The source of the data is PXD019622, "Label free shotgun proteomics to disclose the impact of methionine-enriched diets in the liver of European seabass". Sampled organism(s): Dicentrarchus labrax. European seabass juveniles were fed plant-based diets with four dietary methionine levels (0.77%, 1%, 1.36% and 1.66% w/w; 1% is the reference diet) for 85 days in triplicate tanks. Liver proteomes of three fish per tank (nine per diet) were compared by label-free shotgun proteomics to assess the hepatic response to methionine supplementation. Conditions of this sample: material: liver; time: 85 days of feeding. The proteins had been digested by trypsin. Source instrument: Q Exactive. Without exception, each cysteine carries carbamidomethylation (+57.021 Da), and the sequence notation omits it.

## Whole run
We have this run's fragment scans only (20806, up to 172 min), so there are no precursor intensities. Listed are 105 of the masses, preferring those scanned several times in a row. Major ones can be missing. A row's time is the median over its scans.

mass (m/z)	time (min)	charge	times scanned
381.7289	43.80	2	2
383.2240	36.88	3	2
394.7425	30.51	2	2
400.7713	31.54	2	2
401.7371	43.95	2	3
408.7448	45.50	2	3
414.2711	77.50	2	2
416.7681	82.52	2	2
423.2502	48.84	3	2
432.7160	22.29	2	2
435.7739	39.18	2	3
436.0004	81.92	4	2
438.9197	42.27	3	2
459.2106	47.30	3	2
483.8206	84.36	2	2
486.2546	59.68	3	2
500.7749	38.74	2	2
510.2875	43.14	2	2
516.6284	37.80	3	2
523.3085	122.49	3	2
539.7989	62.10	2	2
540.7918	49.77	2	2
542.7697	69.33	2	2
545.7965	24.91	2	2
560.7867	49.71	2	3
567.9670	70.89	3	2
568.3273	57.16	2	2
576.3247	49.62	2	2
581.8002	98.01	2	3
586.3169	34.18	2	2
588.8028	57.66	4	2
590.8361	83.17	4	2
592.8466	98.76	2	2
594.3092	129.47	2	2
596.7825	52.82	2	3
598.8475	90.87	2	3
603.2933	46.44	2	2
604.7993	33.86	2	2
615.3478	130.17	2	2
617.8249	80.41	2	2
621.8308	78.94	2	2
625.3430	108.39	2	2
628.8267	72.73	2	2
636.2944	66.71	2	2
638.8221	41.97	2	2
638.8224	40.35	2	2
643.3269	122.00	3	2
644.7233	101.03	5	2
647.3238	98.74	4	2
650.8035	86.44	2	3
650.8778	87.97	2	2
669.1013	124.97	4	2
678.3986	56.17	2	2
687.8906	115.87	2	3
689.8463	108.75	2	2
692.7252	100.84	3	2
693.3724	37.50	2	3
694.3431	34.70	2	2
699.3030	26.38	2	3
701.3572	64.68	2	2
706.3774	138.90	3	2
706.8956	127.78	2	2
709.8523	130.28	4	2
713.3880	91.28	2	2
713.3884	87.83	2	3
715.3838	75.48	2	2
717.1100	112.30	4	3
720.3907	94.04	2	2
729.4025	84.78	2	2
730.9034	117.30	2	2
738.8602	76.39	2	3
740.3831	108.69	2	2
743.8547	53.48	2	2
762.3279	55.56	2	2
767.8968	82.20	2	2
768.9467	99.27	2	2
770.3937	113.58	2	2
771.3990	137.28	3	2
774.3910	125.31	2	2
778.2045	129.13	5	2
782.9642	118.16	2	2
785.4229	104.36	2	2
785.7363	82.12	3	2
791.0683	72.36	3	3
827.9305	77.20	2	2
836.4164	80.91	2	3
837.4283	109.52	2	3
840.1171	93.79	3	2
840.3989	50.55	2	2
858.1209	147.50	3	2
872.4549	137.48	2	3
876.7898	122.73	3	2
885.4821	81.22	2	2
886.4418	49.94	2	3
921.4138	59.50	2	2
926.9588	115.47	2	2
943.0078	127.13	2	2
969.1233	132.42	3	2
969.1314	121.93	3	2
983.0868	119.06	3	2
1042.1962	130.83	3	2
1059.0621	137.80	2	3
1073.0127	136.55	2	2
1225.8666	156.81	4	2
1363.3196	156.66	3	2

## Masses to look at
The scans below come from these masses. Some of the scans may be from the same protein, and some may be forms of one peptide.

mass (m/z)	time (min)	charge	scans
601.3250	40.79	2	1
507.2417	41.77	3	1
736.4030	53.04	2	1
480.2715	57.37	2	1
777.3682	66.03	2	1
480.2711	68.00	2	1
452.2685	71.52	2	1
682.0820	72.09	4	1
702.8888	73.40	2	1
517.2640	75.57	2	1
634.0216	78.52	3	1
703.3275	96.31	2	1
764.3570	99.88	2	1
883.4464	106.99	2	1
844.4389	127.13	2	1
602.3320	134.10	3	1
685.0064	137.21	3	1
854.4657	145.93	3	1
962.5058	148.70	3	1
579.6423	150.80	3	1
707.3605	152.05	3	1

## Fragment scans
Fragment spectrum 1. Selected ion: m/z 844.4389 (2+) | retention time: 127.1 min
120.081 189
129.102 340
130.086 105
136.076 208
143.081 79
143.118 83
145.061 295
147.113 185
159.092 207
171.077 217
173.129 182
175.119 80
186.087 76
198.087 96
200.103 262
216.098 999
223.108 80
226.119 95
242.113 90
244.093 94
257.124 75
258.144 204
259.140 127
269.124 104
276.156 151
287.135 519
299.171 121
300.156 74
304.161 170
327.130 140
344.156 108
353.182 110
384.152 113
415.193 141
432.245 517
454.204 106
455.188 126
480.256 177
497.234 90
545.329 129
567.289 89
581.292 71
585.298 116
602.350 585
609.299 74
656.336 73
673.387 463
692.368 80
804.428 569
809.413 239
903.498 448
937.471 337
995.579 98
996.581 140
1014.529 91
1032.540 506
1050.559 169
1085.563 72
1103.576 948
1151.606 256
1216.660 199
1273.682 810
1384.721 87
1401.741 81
Peak identities: 147.11 (y1) | 276.16 (y2) | 432.25 (y4) | 545.33 (y5) | 602.35 (y6) | 673.39 (y7) | 804.43 (y8) | 903.50 (y9) | 1032.54 (y10) | 1103.58 (y11) | 1216.66 (y12) | 1273.68 (y13) | 1401.74 (y14) | 145.06 (b2) | 216.10 (b3) | 287.14 (b4) | 415.19 (b5) | 585.30 (b7) | 656.34 (b8) | 129.10 (y1-H2O) | 130.09 (y1-NH3) | 258.14 (y2-H2O) | 1014.53 (y10-H2O) | 1085.56 (y11-H2O) | 1384.72 (y14-NH3) | 692.37 (y14-H2O++) | 198.09 (b3-H2O) | 269.12 (b4-H2O) | 454.20 (b6-H2O) | 455.19 (b6-NH3) | 567.29 (b7-H2O) | 259.14 (a4) | 143.08 (internal-AA) | 186.09 (internal-QG) | 200.10 (internal-AQ) | 257.12 (internal-AQG) | 299.17 (internal-QGL) | 300.16 (internal-AEV)
Rank 1: SGAAQGLAEVMAGLGVEK, high

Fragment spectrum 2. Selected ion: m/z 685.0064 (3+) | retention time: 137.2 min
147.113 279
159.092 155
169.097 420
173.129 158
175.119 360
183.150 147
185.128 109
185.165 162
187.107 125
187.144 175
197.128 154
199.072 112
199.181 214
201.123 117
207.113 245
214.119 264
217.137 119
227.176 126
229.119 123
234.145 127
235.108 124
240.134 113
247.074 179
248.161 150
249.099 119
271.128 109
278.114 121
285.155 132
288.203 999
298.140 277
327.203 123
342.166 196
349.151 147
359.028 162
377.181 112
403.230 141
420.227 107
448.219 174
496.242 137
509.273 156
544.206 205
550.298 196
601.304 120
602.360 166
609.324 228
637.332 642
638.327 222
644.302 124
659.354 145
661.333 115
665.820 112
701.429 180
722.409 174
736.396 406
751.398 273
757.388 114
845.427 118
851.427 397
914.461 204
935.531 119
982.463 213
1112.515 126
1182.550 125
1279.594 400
Peak identities: 175.12 (y1) | 288.20 (y2) | 403.23 (y3) | 550.30 (y4) | 637.33 (y5) | 736.40 (y6) | 851.43 (y7) | 982.46 (y8) | 1182.55 (y10) | 1279.59 (y11) | 214.12 (b3) | 285.16 (b4) | 448.22 (b5) | 661.33 (b7) | 644.30 (b7-NH3) | 757.39 (b8-NH3) | 420.23 (a5) | 298.14 (internal-PAE) | 327.20 (internal-NVI) | 349.15 (internal-AYN) | 377.18 (internal-YNV) | 544.21 (internal-PAEMD)
Rank 1: GGVAYNVIPAEMDVSFDLR, high

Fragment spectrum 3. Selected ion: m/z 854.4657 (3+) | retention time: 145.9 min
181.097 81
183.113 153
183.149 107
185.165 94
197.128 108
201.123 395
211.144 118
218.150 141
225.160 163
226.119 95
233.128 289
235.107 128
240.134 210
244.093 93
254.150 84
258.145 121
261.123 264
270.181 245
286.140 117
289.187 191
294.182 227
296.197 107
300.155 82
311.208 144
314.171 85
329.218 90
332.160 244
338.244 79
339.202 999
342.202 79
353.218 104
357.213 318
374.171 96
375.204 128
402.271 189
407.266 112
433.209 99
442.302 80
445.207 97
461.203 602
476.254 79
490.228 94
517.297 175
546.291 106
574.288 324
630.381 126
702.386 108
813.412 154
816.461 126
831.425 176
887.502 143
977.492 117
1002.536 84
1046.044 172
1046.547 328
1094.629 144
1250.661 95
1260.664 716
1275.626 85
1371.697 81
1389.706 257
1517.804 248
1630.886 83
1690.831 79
Peak identities: none
Rank 1: not identified

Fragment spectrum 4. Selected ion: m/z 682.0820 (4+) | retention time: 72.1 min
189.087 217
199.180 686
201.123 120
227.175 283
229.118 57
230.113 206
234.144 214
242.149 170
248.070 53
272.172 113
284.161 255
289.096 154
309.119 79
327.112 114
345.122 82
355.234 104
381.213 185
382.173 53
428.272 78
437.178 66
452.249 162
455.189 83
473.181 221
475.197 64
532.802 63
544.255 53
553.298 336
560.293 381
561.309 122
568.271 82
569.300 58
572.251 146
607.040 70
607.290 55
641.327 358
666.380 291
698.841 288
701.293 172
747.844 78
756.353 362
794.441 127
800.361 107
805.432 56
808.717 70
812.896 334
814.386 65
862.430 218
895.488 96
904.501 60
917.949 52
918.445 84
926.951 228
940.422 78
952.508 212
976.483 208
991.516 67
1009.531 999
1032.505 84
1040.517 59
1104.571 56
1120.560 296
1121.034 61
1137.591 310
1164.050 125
Peak identities: 272.17 (y2) | 428.27 (y3) | 532.80 (y9++) | 561.31 (y10++) | 641.33 (y11++) | 698.84 (y12++) | 756.35 (y13++) | 812.90 (y14++) | 862.43 (y15++) | 926.95 (y16++) | 976.48 (y17++) | 1040.52 (y18++) | 1164.05 (y20++) | 808.72 (y21+++) | 189.09 (b2) | 747.84 (y13-NH3++) | 917.95 (y16-H2O++) | 918.45 (y16-NH3++) | 284.16 (b3-H2O) | 381.21 (b4-H2O) | 327.11 (internal-PSC-H2O) | 345.12 (internal-PSC) | 473.18 (internal-PSCQ) | 475.20 (internal-SCQV) | 572.25 (internal-PSCQV) | 701.29 (internal-PSCQVE)
Rank 1: TSLPSCQVEVLDDCGHSVALERPR, high

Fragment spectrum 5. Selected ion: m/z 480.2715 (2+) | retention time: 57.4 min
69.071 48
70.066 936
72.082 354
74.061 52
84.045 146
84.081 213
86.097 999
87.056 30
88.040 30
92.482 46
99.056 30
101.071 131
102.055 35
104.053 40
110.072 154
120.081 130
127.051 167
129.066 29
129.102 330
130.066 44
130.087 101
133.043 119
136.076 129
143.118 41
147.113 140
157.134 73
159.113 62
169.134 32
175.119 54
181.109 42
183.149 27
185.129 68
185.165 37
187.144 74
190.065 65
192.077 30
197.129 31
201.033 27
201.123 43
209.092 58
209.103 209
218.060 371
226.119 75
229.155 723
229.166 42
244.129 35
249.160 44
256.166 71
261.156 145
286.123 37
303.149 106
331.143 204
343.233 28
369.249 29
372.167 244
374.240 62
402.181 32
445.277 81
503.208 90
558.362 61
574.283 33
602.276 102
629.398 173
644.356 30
Peak identities: 147.11 (y1) | 261.16 (y2) | 374.24 (y3) | 445.28 (y4) | 558.36 (y5) | 629.40 (y6) | 218.06 (b2) | 331.14 (b3) | 402.18 (b4) | 129.10 (y1-H2O) | 130.09 (y1-NH3) | 244.13 (y2-NH3) | 133.04 (a1) | 190.07 (a2) | 303.15 (a3) | 256.17 (internal-ALA) | 369.25 (internal-IALA) | 84.08 (imm K-NH3) | 86.10 (imm L/I) | 87.06 (imm N)
Rank 1: CGIALALNK, high

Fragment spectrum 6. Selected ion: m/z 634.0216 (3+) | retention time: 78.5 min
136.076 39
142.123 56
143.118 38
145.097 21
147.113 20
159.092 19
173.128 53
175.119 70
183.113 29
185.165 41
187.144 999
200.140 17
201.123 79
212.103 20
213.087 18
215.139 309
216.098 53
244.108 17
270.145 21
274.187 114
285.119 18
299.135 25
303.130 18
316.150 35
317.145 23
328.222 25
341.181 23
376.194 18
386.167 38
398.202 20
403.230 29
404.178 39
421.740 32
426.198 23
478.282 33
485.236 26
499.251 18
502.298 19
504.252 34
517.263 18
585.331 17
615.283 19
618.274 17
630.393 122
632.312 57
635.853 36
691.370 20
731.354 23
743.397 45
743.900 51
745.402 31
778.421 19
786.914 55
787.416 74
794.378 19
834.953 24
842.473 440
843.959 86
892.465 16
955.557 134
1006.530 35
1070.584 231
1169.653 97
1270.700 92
Peak identities: 175.12 (y1) | 274.19 (y2) | 403.23 (y3) | 502.30 (y4) | 630.39 (y5) | 842.47 (y7) | 421.74 (y7++) | 955.56 (y8) | 478.28 (y8++) | 1070.58 (y9) | 1169.65 (y10) | 585.33 (y10++) | 1270.70 (y11) | 635.85 (y11++) | 743.40 (y13++) | 786.91 (y14++) | 215.14 (b2) | 328.22 (b3) | 691.37 (b13-NH3++) | 187.14 (a2) | 173.13 (internal-LS-CO) | 183.11 (internal-LS-H2O) | 201.12 (internal-LS) | 213.09 (internal-PD) | 216.10 (internal-SQ) | 285.12 (internal-SSQ-H2O) | 299.14 (internal-SQT-H2O) | 303.13 (internal-SSQ) | 316.15 (internal-TVD) | 317.15 (internal-SQT) | 341.18 (internal-PDK) | 404.18 (internal-SSQT) | 743.90 (y13++ iso1) | 787.42 (y14++ iso1)
Rank 1: TILSSQTVDIPDKVEVR, fairly high

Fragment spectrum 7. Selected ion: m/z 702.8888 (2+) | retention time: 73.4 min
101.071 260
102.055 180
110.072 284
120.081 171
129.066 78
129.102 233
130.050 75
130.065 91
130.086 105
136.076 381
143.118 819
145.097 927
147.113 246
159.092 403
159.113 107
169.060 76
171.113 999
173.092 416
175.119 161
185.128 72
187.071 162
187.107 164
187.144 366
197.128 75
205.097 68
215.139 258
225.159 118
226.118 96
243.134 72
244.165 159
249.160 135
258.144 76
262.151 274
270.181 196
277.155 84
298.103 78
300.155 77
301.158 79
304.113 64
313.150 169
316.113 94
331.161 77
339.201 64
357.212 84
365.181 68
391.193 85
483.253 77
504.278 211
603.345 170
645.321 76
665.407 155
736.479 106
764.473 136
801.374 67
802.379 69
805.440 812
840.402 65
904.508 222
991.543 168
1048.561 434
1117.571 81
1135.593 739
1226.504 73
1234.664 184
Peak identities: 175.12 (y1) | 262.15 (y2) | 391.19 (y3) | 504.28 (y4) | 603.35 (y5) | 805.44 (y7) | 904.51 (y8) | 991.54 (y9) | 1048.56 (y10) | 1135.59 (y11) | 1234.66 (y12) | 171.11 (b2) | 270.18 (b3) | 357.21 (b4) | 339.20 (b4-H2O) | 483.25 (b6-H2O) | 143.12 (a2) | 159.11 (internal-VS-CO) | 187.11 (internal-VS) | 215.14 (internal-LE-CO) | 243.13 (internal-LE) | 331.16 (internal-VSGS) | 102.06 (imm E)
Rank 1: AVVSGSVTTVLESR, high

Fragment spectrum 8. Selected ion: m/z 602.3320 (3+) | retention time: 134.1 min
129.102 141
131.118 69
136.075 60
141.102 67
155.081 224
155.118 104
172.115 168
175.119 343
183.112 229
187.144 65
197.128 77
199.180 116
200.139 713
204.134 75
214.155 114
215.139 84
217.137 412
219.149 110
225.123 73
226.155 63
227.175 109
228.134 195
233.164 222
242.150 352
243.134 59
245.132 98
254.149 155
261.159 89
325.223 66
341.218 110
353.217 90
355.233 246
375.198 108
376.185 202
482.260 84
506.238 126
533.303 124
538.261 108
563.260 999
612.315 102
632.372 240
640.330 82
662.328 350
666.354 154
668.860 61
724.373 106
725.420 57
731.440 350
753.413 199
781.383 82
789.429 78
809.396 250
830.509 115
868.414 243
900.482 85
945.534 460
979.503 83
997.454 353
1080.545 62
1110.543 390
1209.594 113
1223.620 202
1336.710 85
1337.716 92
Peak identities: 175.12 (y1) | 375.20 (y3) | 538.26 (y4) | 666.35 (y5) | 781.38 (y6) | 868.41 (y7) | 997.45 (y8) | 1110.54 (y9) | 1223.62 (y10) | 612.32 (y10++) | 1336.71 (y11) | 668.86 (y11++) | 789.43 (y13++) | 228.13 (b2) | 341.22 (b3) | 724.37 (y12-NH3++) | 200.14 (a2) | 355.23 (internal-LLQ) | 136.08 (imm Y) | 1337.72 (y11 iso1)
Rank 1: NLLQLLLESDKYAER, high

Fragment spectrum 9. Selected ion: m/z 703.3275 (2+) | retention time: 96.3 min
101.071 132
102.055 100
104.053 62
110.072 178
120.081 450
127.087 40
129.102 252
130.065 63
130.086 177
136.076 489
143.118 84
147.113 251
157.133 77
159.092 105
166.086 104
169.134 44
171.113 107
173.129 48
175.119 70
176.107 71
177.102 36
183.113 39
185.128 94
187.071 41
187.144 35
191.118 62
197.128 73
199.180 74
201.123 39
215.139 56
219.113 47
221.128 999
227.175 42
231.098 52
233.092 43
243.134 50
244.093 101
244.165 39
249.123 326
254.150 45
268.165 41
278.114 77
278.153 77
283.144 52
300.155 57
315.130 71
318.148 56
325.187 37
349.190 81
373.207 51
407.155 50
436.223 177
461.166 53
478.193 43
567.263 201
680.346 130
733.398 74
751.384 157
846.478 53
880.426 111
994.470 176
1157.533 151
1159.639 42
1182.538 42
Peak identities: 147.11 (y1) | 278.15 (y2) | 349.19 (y3) | 436.22 (y4) | 567.26 (y5) | 680.35 (y6) | 751.38 (y7) | 880.43 (y8) | 994.47 (y9) | 1157.53 (y10) | 249.12 (b2) | 129.10 (y1-H2O) | 130.09 (y1-NH3) | 221.13 (a2) | 157.13 (internal-AI-CO) | 185.13 (internal-AI) | 244.09 (internal-NE) | 278.11 (internal-YN) | 315.13 (internal-NEA) | 407.16 (internal-YNE) | 478.19 (internal-YNEA) | 102.06 (imm E) | 104.05 (imm M) | 120.08 (imm F) | 136.08 (imm Y)
Rank 1: TFYNEAIMSAMK, high

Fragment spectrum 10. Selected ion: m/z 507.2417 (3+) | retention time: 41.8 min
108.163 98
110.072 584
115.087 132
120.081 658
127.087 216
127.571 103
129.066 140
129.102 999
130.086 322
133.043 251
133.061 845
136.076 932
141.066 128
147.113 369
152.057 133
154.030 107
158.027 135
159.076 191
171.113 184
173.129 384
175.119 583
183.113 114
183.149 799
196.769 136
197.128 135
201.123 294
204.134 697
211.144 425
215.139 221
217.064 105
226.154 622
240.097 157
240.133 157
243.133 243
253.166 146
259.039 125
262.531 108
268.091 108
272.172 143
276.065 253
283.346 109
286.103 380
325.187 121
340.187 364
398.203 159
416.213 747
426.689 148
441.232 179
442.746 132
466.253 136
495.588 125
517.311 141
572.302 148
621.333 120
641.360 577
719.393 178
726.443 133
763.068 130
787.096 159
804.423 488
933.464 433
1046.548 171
Peak identities: 147.11 (y1) | 204.13 (y2) | 416.21 (y4) | 641.36 (y6) | 804.42 (y7) | 933.46 (y8) | 1046.55 (y9) | 572.30 (y10++) | 276.07 (b2) | 129.10 (y1-H2O) | 130.09 (y1-NH3) | 398.20 (y4-H2O) | 340.19 (internal-PIE) | 441.23 (internal-TPIE) | 133.04 (imm C(cam)) | 136.08 (imm Y)
Rank 1: DCTPIEYPKPDGK, high

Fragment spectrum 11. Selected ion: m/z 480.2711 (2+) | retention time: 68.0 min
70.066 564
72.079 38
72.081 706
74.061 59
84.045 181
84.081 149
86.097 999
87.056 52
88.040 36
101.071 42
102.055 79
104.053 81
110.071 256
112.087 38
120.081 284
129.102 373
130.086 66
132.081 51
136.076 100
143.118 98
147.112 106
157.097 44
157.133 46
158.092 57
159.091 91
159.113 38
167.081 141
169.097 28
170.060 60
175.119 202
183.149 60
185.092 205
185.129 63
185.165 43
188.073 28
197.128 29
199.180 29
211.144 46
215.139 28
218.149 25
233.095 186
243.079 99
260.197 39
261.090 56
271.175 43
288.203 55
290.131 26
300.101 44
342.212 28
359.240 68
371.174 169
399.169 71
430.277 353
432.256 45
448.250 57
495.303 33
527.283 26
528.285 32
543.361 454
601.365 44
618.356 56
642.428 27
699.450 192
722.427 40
Peak identities: 175.12 (y1) | 288.20 (y2) | 359.24 (y3) | 430.28 (y4) | 543.36 (y5) | 642.43 (y6) | 699.45 (y7) | 261.09 (b2) | 158.09 (y1-NH3) | 271.18 (y2-NH3) | 342.21 (y3-NH3) | 243.08 (b2-H2O) | 300.10 (b3-H2O) | 399.17 (b4-H2O) | 102.06 (a1) | 233.10 (a2) | 129.10 (internal-GV-CO) | 157.10 (internal-GV) | 157.13 (internal-IA-CO) | 185.13 (internal-IA) | 72.08 (imm V) | 84.05 (imm E-H2O) | 86.10 (imm L/I) | 104.05 (imm M) | 112.09 (imm R-NH3)
Rank 1: EMGVIAAIR, high

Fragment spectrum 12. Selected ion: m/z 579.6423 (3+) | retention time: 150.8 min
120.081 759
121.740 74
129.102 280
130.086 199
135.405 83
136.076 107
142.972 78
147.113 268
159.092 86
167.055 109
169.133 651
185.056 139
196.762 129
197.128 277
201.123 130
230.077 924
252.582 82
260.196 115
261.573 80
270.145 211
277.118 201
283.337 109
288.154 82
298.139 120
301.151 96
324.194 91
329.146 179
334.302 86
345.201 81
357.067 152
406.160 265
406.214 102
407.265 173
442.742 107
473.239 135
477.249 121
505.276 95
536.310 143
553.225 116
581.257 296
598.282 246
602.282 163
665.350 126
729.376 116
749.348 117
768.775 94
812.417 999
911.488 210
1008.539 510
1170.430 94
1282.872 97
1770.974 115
Peak identities: 147.11 (y1) | 260.20 (y2) | 407.27 (y3) | 536.31 (y4) | 665.35 (y5) | 812.42 (y6) | 911.49 (y7) | 1008.54 (y8) | 230.08 (b2) | 329.15 (b3) | 729.38 (b7) | 129.10 (y1-H2O) | 130.09 (y1-NH3) | 598.28 (b6-H2O) | 301.15 (a3) | 169.13 (internal-PV-CO) | 197.13 (internal-PV) | 201.12 (internal-SL) | 270.15 (internal-SSL-H2O) | 277.12 (internal-FE) | 288.15 (internal-SSL) | 406.16 (internal-FEE) | 473.24 (internal-PVFE) | 553.23 (internal-FEEF) | 602.28 (internal-PVFEE) | 749.35 (internal-PVFEEF) | 120.08 (imm F)
Rank 1: DNVSSLLPVFEEFLK, high

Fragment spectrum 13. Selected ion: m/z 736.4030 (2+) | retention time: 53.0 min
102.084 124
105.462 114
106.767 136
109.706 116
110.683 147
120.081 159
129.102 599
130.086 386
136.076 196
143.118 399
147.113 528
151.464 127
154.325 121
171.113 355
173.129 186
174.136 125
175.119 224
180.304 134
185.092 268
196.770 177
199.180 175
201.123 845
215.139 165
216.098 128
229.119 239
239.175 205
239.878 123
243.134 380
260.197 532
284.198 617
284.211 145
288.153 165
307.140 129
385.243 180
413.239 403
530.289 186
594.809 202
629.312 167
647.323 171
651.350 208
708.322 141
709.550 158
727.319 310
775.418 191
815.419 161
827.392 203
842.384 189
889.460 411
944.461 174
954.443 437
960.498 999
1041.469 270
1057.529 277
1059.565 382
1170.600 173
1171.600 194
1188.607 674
Peak identities: 147.11 (y1) | 260.20 (y2) | 647.32 (y5) | 775.42 (y6) | 889.46 (y7) | 960.50 (y8) | 1059.57 (y9) | 530.29 (y9++) | 1188.61 (y10) | 594.81 (y10++) | 651.35 (y11++) | 171.11 (b2) | 284.20 (b3) | 413.24 (b4) | 129.10 (y1-H2O) | 130.09 (y1-NH3) | 629.31 (y5-H2O) | 1170.60 (y10-H2O) | 143.12 (a2) | 385.24 (a4) | 201.12 (internal-EV-CO) | 215.14 (internal-IE-CO) | 229.12 (internal-EV) | 243.13 (internal-IE) | 1171.60 (y10-H2O iso1)
Rank 1: GLIEVANKEEELK, high

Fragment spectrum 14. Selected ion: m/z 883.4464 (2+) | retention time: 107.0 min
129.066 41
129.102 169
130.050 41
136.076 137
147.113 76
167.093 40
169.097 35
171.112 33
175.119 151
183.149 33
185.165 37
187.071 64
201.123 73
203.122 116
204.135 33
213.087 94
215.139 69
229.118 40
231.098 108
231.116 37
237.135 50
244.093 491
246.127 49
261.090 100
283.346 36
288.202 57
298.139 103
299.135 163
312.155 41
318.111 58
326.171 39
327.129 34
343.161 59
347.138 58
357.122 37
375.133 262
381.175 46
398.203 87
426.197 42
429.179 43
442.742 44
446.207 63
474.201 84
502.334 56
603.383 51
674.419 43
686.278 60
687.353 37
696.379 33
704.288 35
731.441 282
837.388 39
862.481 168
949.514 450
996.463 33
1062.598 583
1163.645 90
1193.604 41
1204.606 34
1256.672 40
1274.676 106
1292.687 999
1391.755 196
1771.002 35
Peak identities: none
Rank 1: unassigned

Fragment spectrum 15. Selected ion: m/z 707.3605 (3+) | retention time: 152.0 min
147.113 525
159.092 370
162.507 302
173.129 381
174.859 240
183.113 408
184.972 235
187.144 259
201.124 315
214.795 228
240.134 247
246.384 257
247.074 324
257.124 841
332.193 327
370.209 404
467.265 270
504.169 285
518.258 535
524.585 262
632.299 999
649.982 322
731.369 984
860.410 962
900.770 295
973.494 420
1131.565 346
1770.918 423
Peak identities: 147.11 (y1) | 332.19 (y3) | 518.26 (y5) | 632.30 (y6) | 731.37 (y7) | 860.41 (y8) | 973.49 (y9) | 1131.57 (y11) | 257.12 (b3) | 370.21 (b4) | 201.12 (y2-NH3) | 247.07 (internal-MD)
Rank 1: AANLIMDFLSALEVNGENAK, high

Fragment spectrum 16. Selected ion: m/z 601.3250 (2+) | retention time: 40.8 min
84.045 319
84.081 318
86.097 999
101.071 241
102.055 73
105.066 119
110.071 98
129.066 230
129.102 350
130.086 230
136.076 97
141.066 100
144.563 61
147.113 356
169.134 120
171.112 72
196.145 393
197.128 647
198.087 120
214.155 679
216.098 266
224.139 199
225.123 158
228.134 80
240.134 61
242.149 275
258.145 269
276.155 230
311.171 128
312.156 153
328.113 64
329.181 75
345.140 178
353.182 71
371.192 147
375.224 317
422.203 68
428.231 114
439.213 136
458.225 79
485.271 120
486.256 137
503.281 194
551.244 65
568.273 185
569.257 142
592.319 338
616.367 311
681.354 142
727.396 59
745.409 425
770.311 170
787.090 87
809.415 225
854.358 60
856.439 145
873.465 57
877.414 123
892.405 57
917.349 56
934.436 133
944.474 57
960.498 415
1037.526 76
Peak identities: 147.11 (y1) | 276.16 (y2) | 375.22 (y3) | 503.28 (y4) | 616.37 (y5) | 745.41 (y6) | 873.47 (y7) | 960.50 (y8) | 242.15 (b2) | 329.18 (b3) | 129.10 (y1-H2O) | 130.09 (y1-NH3) | 258.15 (y2-H2O) | 485.27 (y4-H2O) | 486.26 (y4-NH3) | 727.40 (y6-H2O) | 856.44 (y7-NH3) | 428.23 (y7-H2O++) | 224.14 (b2-H2O) | 225.12 (b2-NH3) | 311.17 (b3-H2O) | 312.16 (b3-NH3) | 568.27 (b5-H2O) | 569.26 (b5-NH3) | 681.35 (b6-H2O) | 809.42 (b7-H2O) | 1037.53 (b9-H2O) | 101.07 (a1) | 214.16 (a2) | 592.32 (p-H2O++) | 198.09 (internal-SQ-H2O) | 216.10 (internal-SQ) | 228.13 (internal-QV) | 345.14 (internal-SQE) | 353.18 (internal-QEL-H2O) | 371.19 (internal-QEL) | 458.23 (internal-LSQE) | 84.05 (imm E-H2O) | 84.08 (imm K-NH3) | 86.10 (imm L/I) | 102.06 (imm E)
Rank 1: QLSQELQVEK, high

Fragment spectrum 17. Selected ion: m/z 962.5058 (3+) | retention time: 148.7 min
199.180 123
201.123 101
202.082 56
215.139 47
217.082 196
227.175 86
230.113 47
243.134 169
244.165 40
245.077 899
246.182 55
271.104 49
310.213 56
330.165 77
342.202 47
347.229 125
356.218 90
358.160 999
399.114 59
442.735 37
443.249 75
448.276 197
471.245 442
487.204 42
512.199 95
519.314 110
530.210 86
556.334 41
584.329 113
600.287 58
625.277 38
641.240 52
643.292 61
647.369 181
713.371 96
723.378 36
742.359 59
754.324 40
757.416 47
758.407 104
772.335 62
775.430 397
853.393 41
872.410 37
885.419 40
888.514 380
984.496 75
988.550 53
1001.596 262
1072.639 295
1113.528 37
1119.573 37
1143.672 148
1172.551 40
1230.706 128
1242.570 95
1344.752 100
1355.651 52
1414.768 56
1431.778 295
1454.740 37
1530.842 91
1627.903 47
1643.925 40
Peak identities: 246.18 (y2) | 347.23 (y3) | 448.28 (y4) | 519.31 (y5) | 647.37 (y6) | 775.43 (y7) | 888.51 (y8) | 1001.60 (y9) | 1072.64 (y10) | 1143.67 (y11) | 1230.71 (y12) | 1344.75 (y13) | 1431.78 (y14) | 1530.84 (y15) | 1643.93 (y16) | 245.08 (b2) | 358.16 (b3) | 471.25 (b4) | 584.33 (b5) | 713.37 (b6) | 885.42 (b8) | 1113.53 (b10) | 1242.57 (b11) | 1355.65 (b12) | 757.42 (y7-H2O) | 758.41 (y7-NH3) | 217.08 (a2) | 330.17 (a3) | 443.25 (a4) | 556.33 (a5) | 199.18 (internal-LI-CO) | 201.12 (internal-TV) | 202.08 (internal-SN) | 215.14 (internal-EL-CO) | 227.18 (internal-LI) | 230.11 (internal-SAA) | 243.13 (internal-EL) | 342.20 (internal-ELV) | 356.22 (internal-ELI)
Rank 1: DELILEGN(+0.98)DIELVSNSAALIQQATTVK, high

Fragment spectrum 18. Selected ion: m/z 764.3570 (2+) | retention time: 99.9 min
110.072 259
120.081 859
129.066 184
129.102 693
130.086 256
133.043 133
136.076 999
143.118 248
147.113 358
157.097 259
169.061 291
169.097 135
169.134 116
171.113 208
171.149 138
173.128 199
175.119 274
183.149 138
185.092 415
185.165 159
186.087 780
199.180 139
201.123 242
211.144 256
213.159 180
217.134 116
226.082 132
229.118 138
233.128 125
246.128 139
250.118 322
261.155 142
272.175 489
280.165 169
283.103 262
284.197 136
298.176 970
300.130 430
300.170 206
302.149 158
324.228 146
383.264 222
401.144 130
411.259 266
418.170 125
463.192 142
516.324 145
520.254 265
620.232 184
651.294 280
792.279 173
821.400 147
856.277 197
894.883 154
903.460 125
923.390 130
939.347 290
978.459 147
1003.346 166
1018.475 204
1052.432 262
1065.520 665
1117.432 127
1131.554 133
Peak identities: 147.11 (y1) | 261.16 (y2) | 520.25 (y5) | 651.29 (y6) | 821.40 (y8) | 1065.52 (y10) | 186.09 (b2) | 300.13 (b3) | 463.19 (b4) | 129.10 (y1-H2O) | 130.09 (y1-NH3) | 169.06 (b2-NH3) | 283.10 (b3-NH3) | 302.15 (internal-PFG) | 120.08 (imm F) | 136.08 (imm Y)
Rank 1: GQNYPFGIMGMANK, high

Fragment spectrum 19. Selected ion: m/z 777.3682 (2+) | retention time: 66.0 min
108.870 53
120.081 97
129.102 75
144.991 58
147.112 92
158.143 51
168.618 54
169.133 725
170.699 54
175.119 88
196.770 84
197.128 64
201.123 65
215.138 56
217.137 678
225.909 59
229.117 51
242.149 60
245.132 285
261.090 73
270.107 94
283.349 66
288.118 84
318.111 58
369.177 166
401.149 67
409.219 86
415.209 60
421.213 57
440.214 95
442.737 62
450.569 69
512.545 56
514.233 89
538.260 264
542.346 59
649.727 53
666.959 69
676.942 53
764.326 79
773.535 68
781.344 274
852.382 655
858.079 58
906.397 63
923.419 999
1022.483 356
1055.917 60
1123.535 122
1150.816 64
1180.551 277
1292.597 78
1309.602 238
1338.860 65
Peak identities: 175.12 (y1) | 409.22 (y3) | 538.26 (y4) | 781.34 (y6) | 852.38 (y7) | 923.42 (y8) | 1022.48 (y9) | 1123.54 (y10) | 1180.55 (y11) | 1309.60 (y12) | 245.13 (b2) | 1292.60 (b12) | 764.33 (y6-NH3) | 906.40 (y8-NH3) | 514.23 (b5-H2O) | 217.14 (a2) | 201.12 (internal-TV) | 242.15 (internal-VAA) | 261.09 (internal-ME) | 270.11 (internal-EGT-H2O) | 288.12 (internal-EGT) | 318.11 (internal-MEG) | 120.08 (imm F)
Rank 1: LMEGTVAAQDEFSR, high

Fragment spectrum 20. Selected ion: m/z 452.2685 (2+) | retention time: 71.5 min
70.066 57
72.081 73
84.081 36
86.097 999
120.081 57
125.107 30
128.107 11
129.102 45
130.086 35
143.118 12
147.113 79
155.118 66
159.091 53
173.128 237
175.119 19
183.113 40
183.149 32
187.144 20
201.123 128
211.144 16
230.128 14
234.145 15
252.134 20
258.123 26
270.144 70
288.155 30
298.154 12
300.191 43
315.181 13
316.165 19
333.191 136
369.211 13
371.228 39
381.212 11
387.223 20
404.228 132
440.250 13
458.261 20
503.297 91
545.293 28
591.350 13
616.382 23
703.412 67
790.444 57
Peak identities: 147.11 (y1) | 333.19 (y2) | 404.23 (y3) | 503.30 (y4) | 616.38 (y5) | 703.41 (y6) | 790.44 (y7) | 201.12 (b2) | 288.16 (b3) | 129.10 (y1-H2O) | 130.09 (y1-NH3) | 315.18 (y2-H2O) | 316.17 (y2-NH3) | 183.11 (b2-H2O) | 270.14 (b3-H2O) | 173.13 (a2) | 230.13 (internal-AW-CO) | 258.12 (internal-AW) | 300.19 (internal-SLV) | 371.23 (internal-SLVA) | 387.22 (internal-SSLV) | 72.08 (imm V) | 84.08 (imm K-NH3) | 86.10 (imm L/I) | 159.09 (imm W)
Rank 1: LSSLVAWK, high

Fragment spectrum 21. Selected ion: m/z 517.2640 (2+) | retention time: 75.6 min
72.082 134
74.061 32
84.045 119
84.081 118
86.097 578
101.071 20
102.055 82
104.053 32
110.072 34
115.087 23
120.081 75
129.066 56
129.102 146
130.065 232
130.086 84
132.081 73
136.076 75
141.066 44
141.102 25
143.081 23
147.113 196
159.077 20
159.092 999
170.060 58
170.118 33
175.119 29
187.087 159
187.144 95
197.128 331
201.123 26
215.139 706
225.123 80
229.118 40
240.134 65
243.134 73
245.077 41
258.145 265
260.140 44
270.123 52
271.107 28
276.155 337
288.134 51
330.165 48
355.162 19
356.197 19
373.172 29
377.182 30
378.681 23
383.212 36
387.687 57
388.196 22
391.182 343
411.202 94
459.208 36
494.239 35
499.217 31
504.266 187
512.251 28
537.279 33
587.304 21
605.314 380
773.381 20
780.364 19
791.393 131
Peak identities: 147.11 (y1) | 276.16 (y2) | 391.18 (y3) | 504.27 (y4) | 605.31 (y5) | 791.39 (y6) | 243.13 (b2) | 129.10 (y1-H2O) | 130.09 (y1-NH3) | 258.15 (y2-H2O) | 373.17 (y3-H2O) | 587.30 (y5-H2O) | 773.38 (y6-H2O) | 387.69 (y6-NH3++) | 225.12 (b2-H2O) | 411.20 (b3-H2O) | 512.25 (b4-H2O) | 102.06 (a1) | 215.14 (a2) | 201.12 (internal-ID-CO) | 229.12 (internal-ID) | 245.08 (internal-DE) | 260.14 (internal-WT-CO) | 270.12 (internal-WT-H2O) | 288.13 (internal-WT) | 330.17 (internal-TID) | 459.21 (internal-TIDE) | 74.06 (imm T) | 84.05 (imm E-H2O) | 84.08 (imm K-NH3) | 86.10 (imm L/I) | 159.09 (imm W)
Rank 1: ELWTIDEK, high

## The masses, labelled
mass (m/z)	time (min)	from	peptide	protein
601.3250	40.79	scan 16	QLSQELQVEK	ktn1
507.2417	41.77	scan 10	DCTPIEYPKPDGK	etfdh
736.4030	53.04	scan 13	GLIEVANKEEELK	ktn1
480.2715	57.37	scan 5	CGIALALNK	gcn1
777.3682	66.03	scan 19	LMEGTVAAQDEFSR	Tyrosine-protein kinase (A0A8C4I9G0)
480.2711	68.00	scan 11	EMGVIAAIR	Cold shock domain-containing protein E1 (A0A8C4II24)
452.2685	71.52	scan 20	LSSLVAWK	plin2
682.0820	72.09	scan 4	TSLPSCQVEVLDDCGHSVALERPR	ABHD6
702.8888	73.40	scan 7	AVVSGSVTTVLESR	plin2
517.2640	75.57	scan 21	ELWTIDEK	etfdh
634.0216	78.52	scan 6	TILSSQTVDIPDKVEVR	rpl9
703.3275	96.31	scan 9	TFYNEAIMSAMK	si:ch211-198n5.11
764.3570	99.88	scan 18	GQNYPFGIMGMANK	Cold shock domain-containing protein E1 (A0A8C4II24)
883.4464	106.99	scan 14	unknown	-
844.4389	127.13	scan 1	SGAAQGLAEVMAGLGVEK	gcn1
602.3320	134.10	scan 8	NLLQLLLESDKYAER	gcn1
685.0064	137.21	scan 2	GGVAYNVIPAEMDVSFDLR	N-acyl-aliphatic-L-amino acid amidohydrolase (A0A8C4HKW9)
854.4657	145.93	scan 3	unknown	-
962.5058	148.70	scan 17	DELILEGN(+0.98)DIELVSNSAALIQQATTVK	rpl9
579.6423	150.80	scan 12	DNVSSLLPVFEEFLK	gcn1
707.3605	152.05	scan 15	AANLIMDFLSALEVNGENAK	ABHD6

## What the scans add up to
- Scans 1, 5, 8 and 12: 4 peptides of GCN1 activator of EIF2AK4 (gcn1, A0A8C4H883). These scans cover residues 1233-1241, 1288-1302, 1378-1392 and 1712-1729 of its 2671 residues.
- Scans 4 and 15: 2 peptides of Abhydrolase domain-containing protein 6 (ABHD6, E6ZGE8). These scans cover residues 190-213 and 215-234 of its 237 residues.
- Scans 6 and 17: 2 peptides of Large ribosomal subunit protein uL6 (rpl9, A0A8C4IW25). These scans cover residues 36-52 and 175-201 of its 225 residues.
- Scans 7 and 20: 2 peptides of Perilipin (plin2, A0A8C4I1R3). These scans cover residues 154-167 and 277-284 of its 449 residues.
- Scans 10 and 21: 2 peptides of Electron transfer flavoprotein-ubiquinone oxidoreductase (etfdh, A0A8C4HPZ1). These scans cover residues 284-291 and 508-520 of its 624 residues.
- Scans 11 and 18: 2 peptides of Cold shock domain-containing protein E1 (A0A8C4II24). These scans cover residues 421-429 and 706-719 of its 875 residues.
- Scans 13 and 16: 2 peptides of Kinectin 1 (ktn1, A0A8C4E2Z8). These scans cover residues 399-408 and 748-760 of its 1274 residues.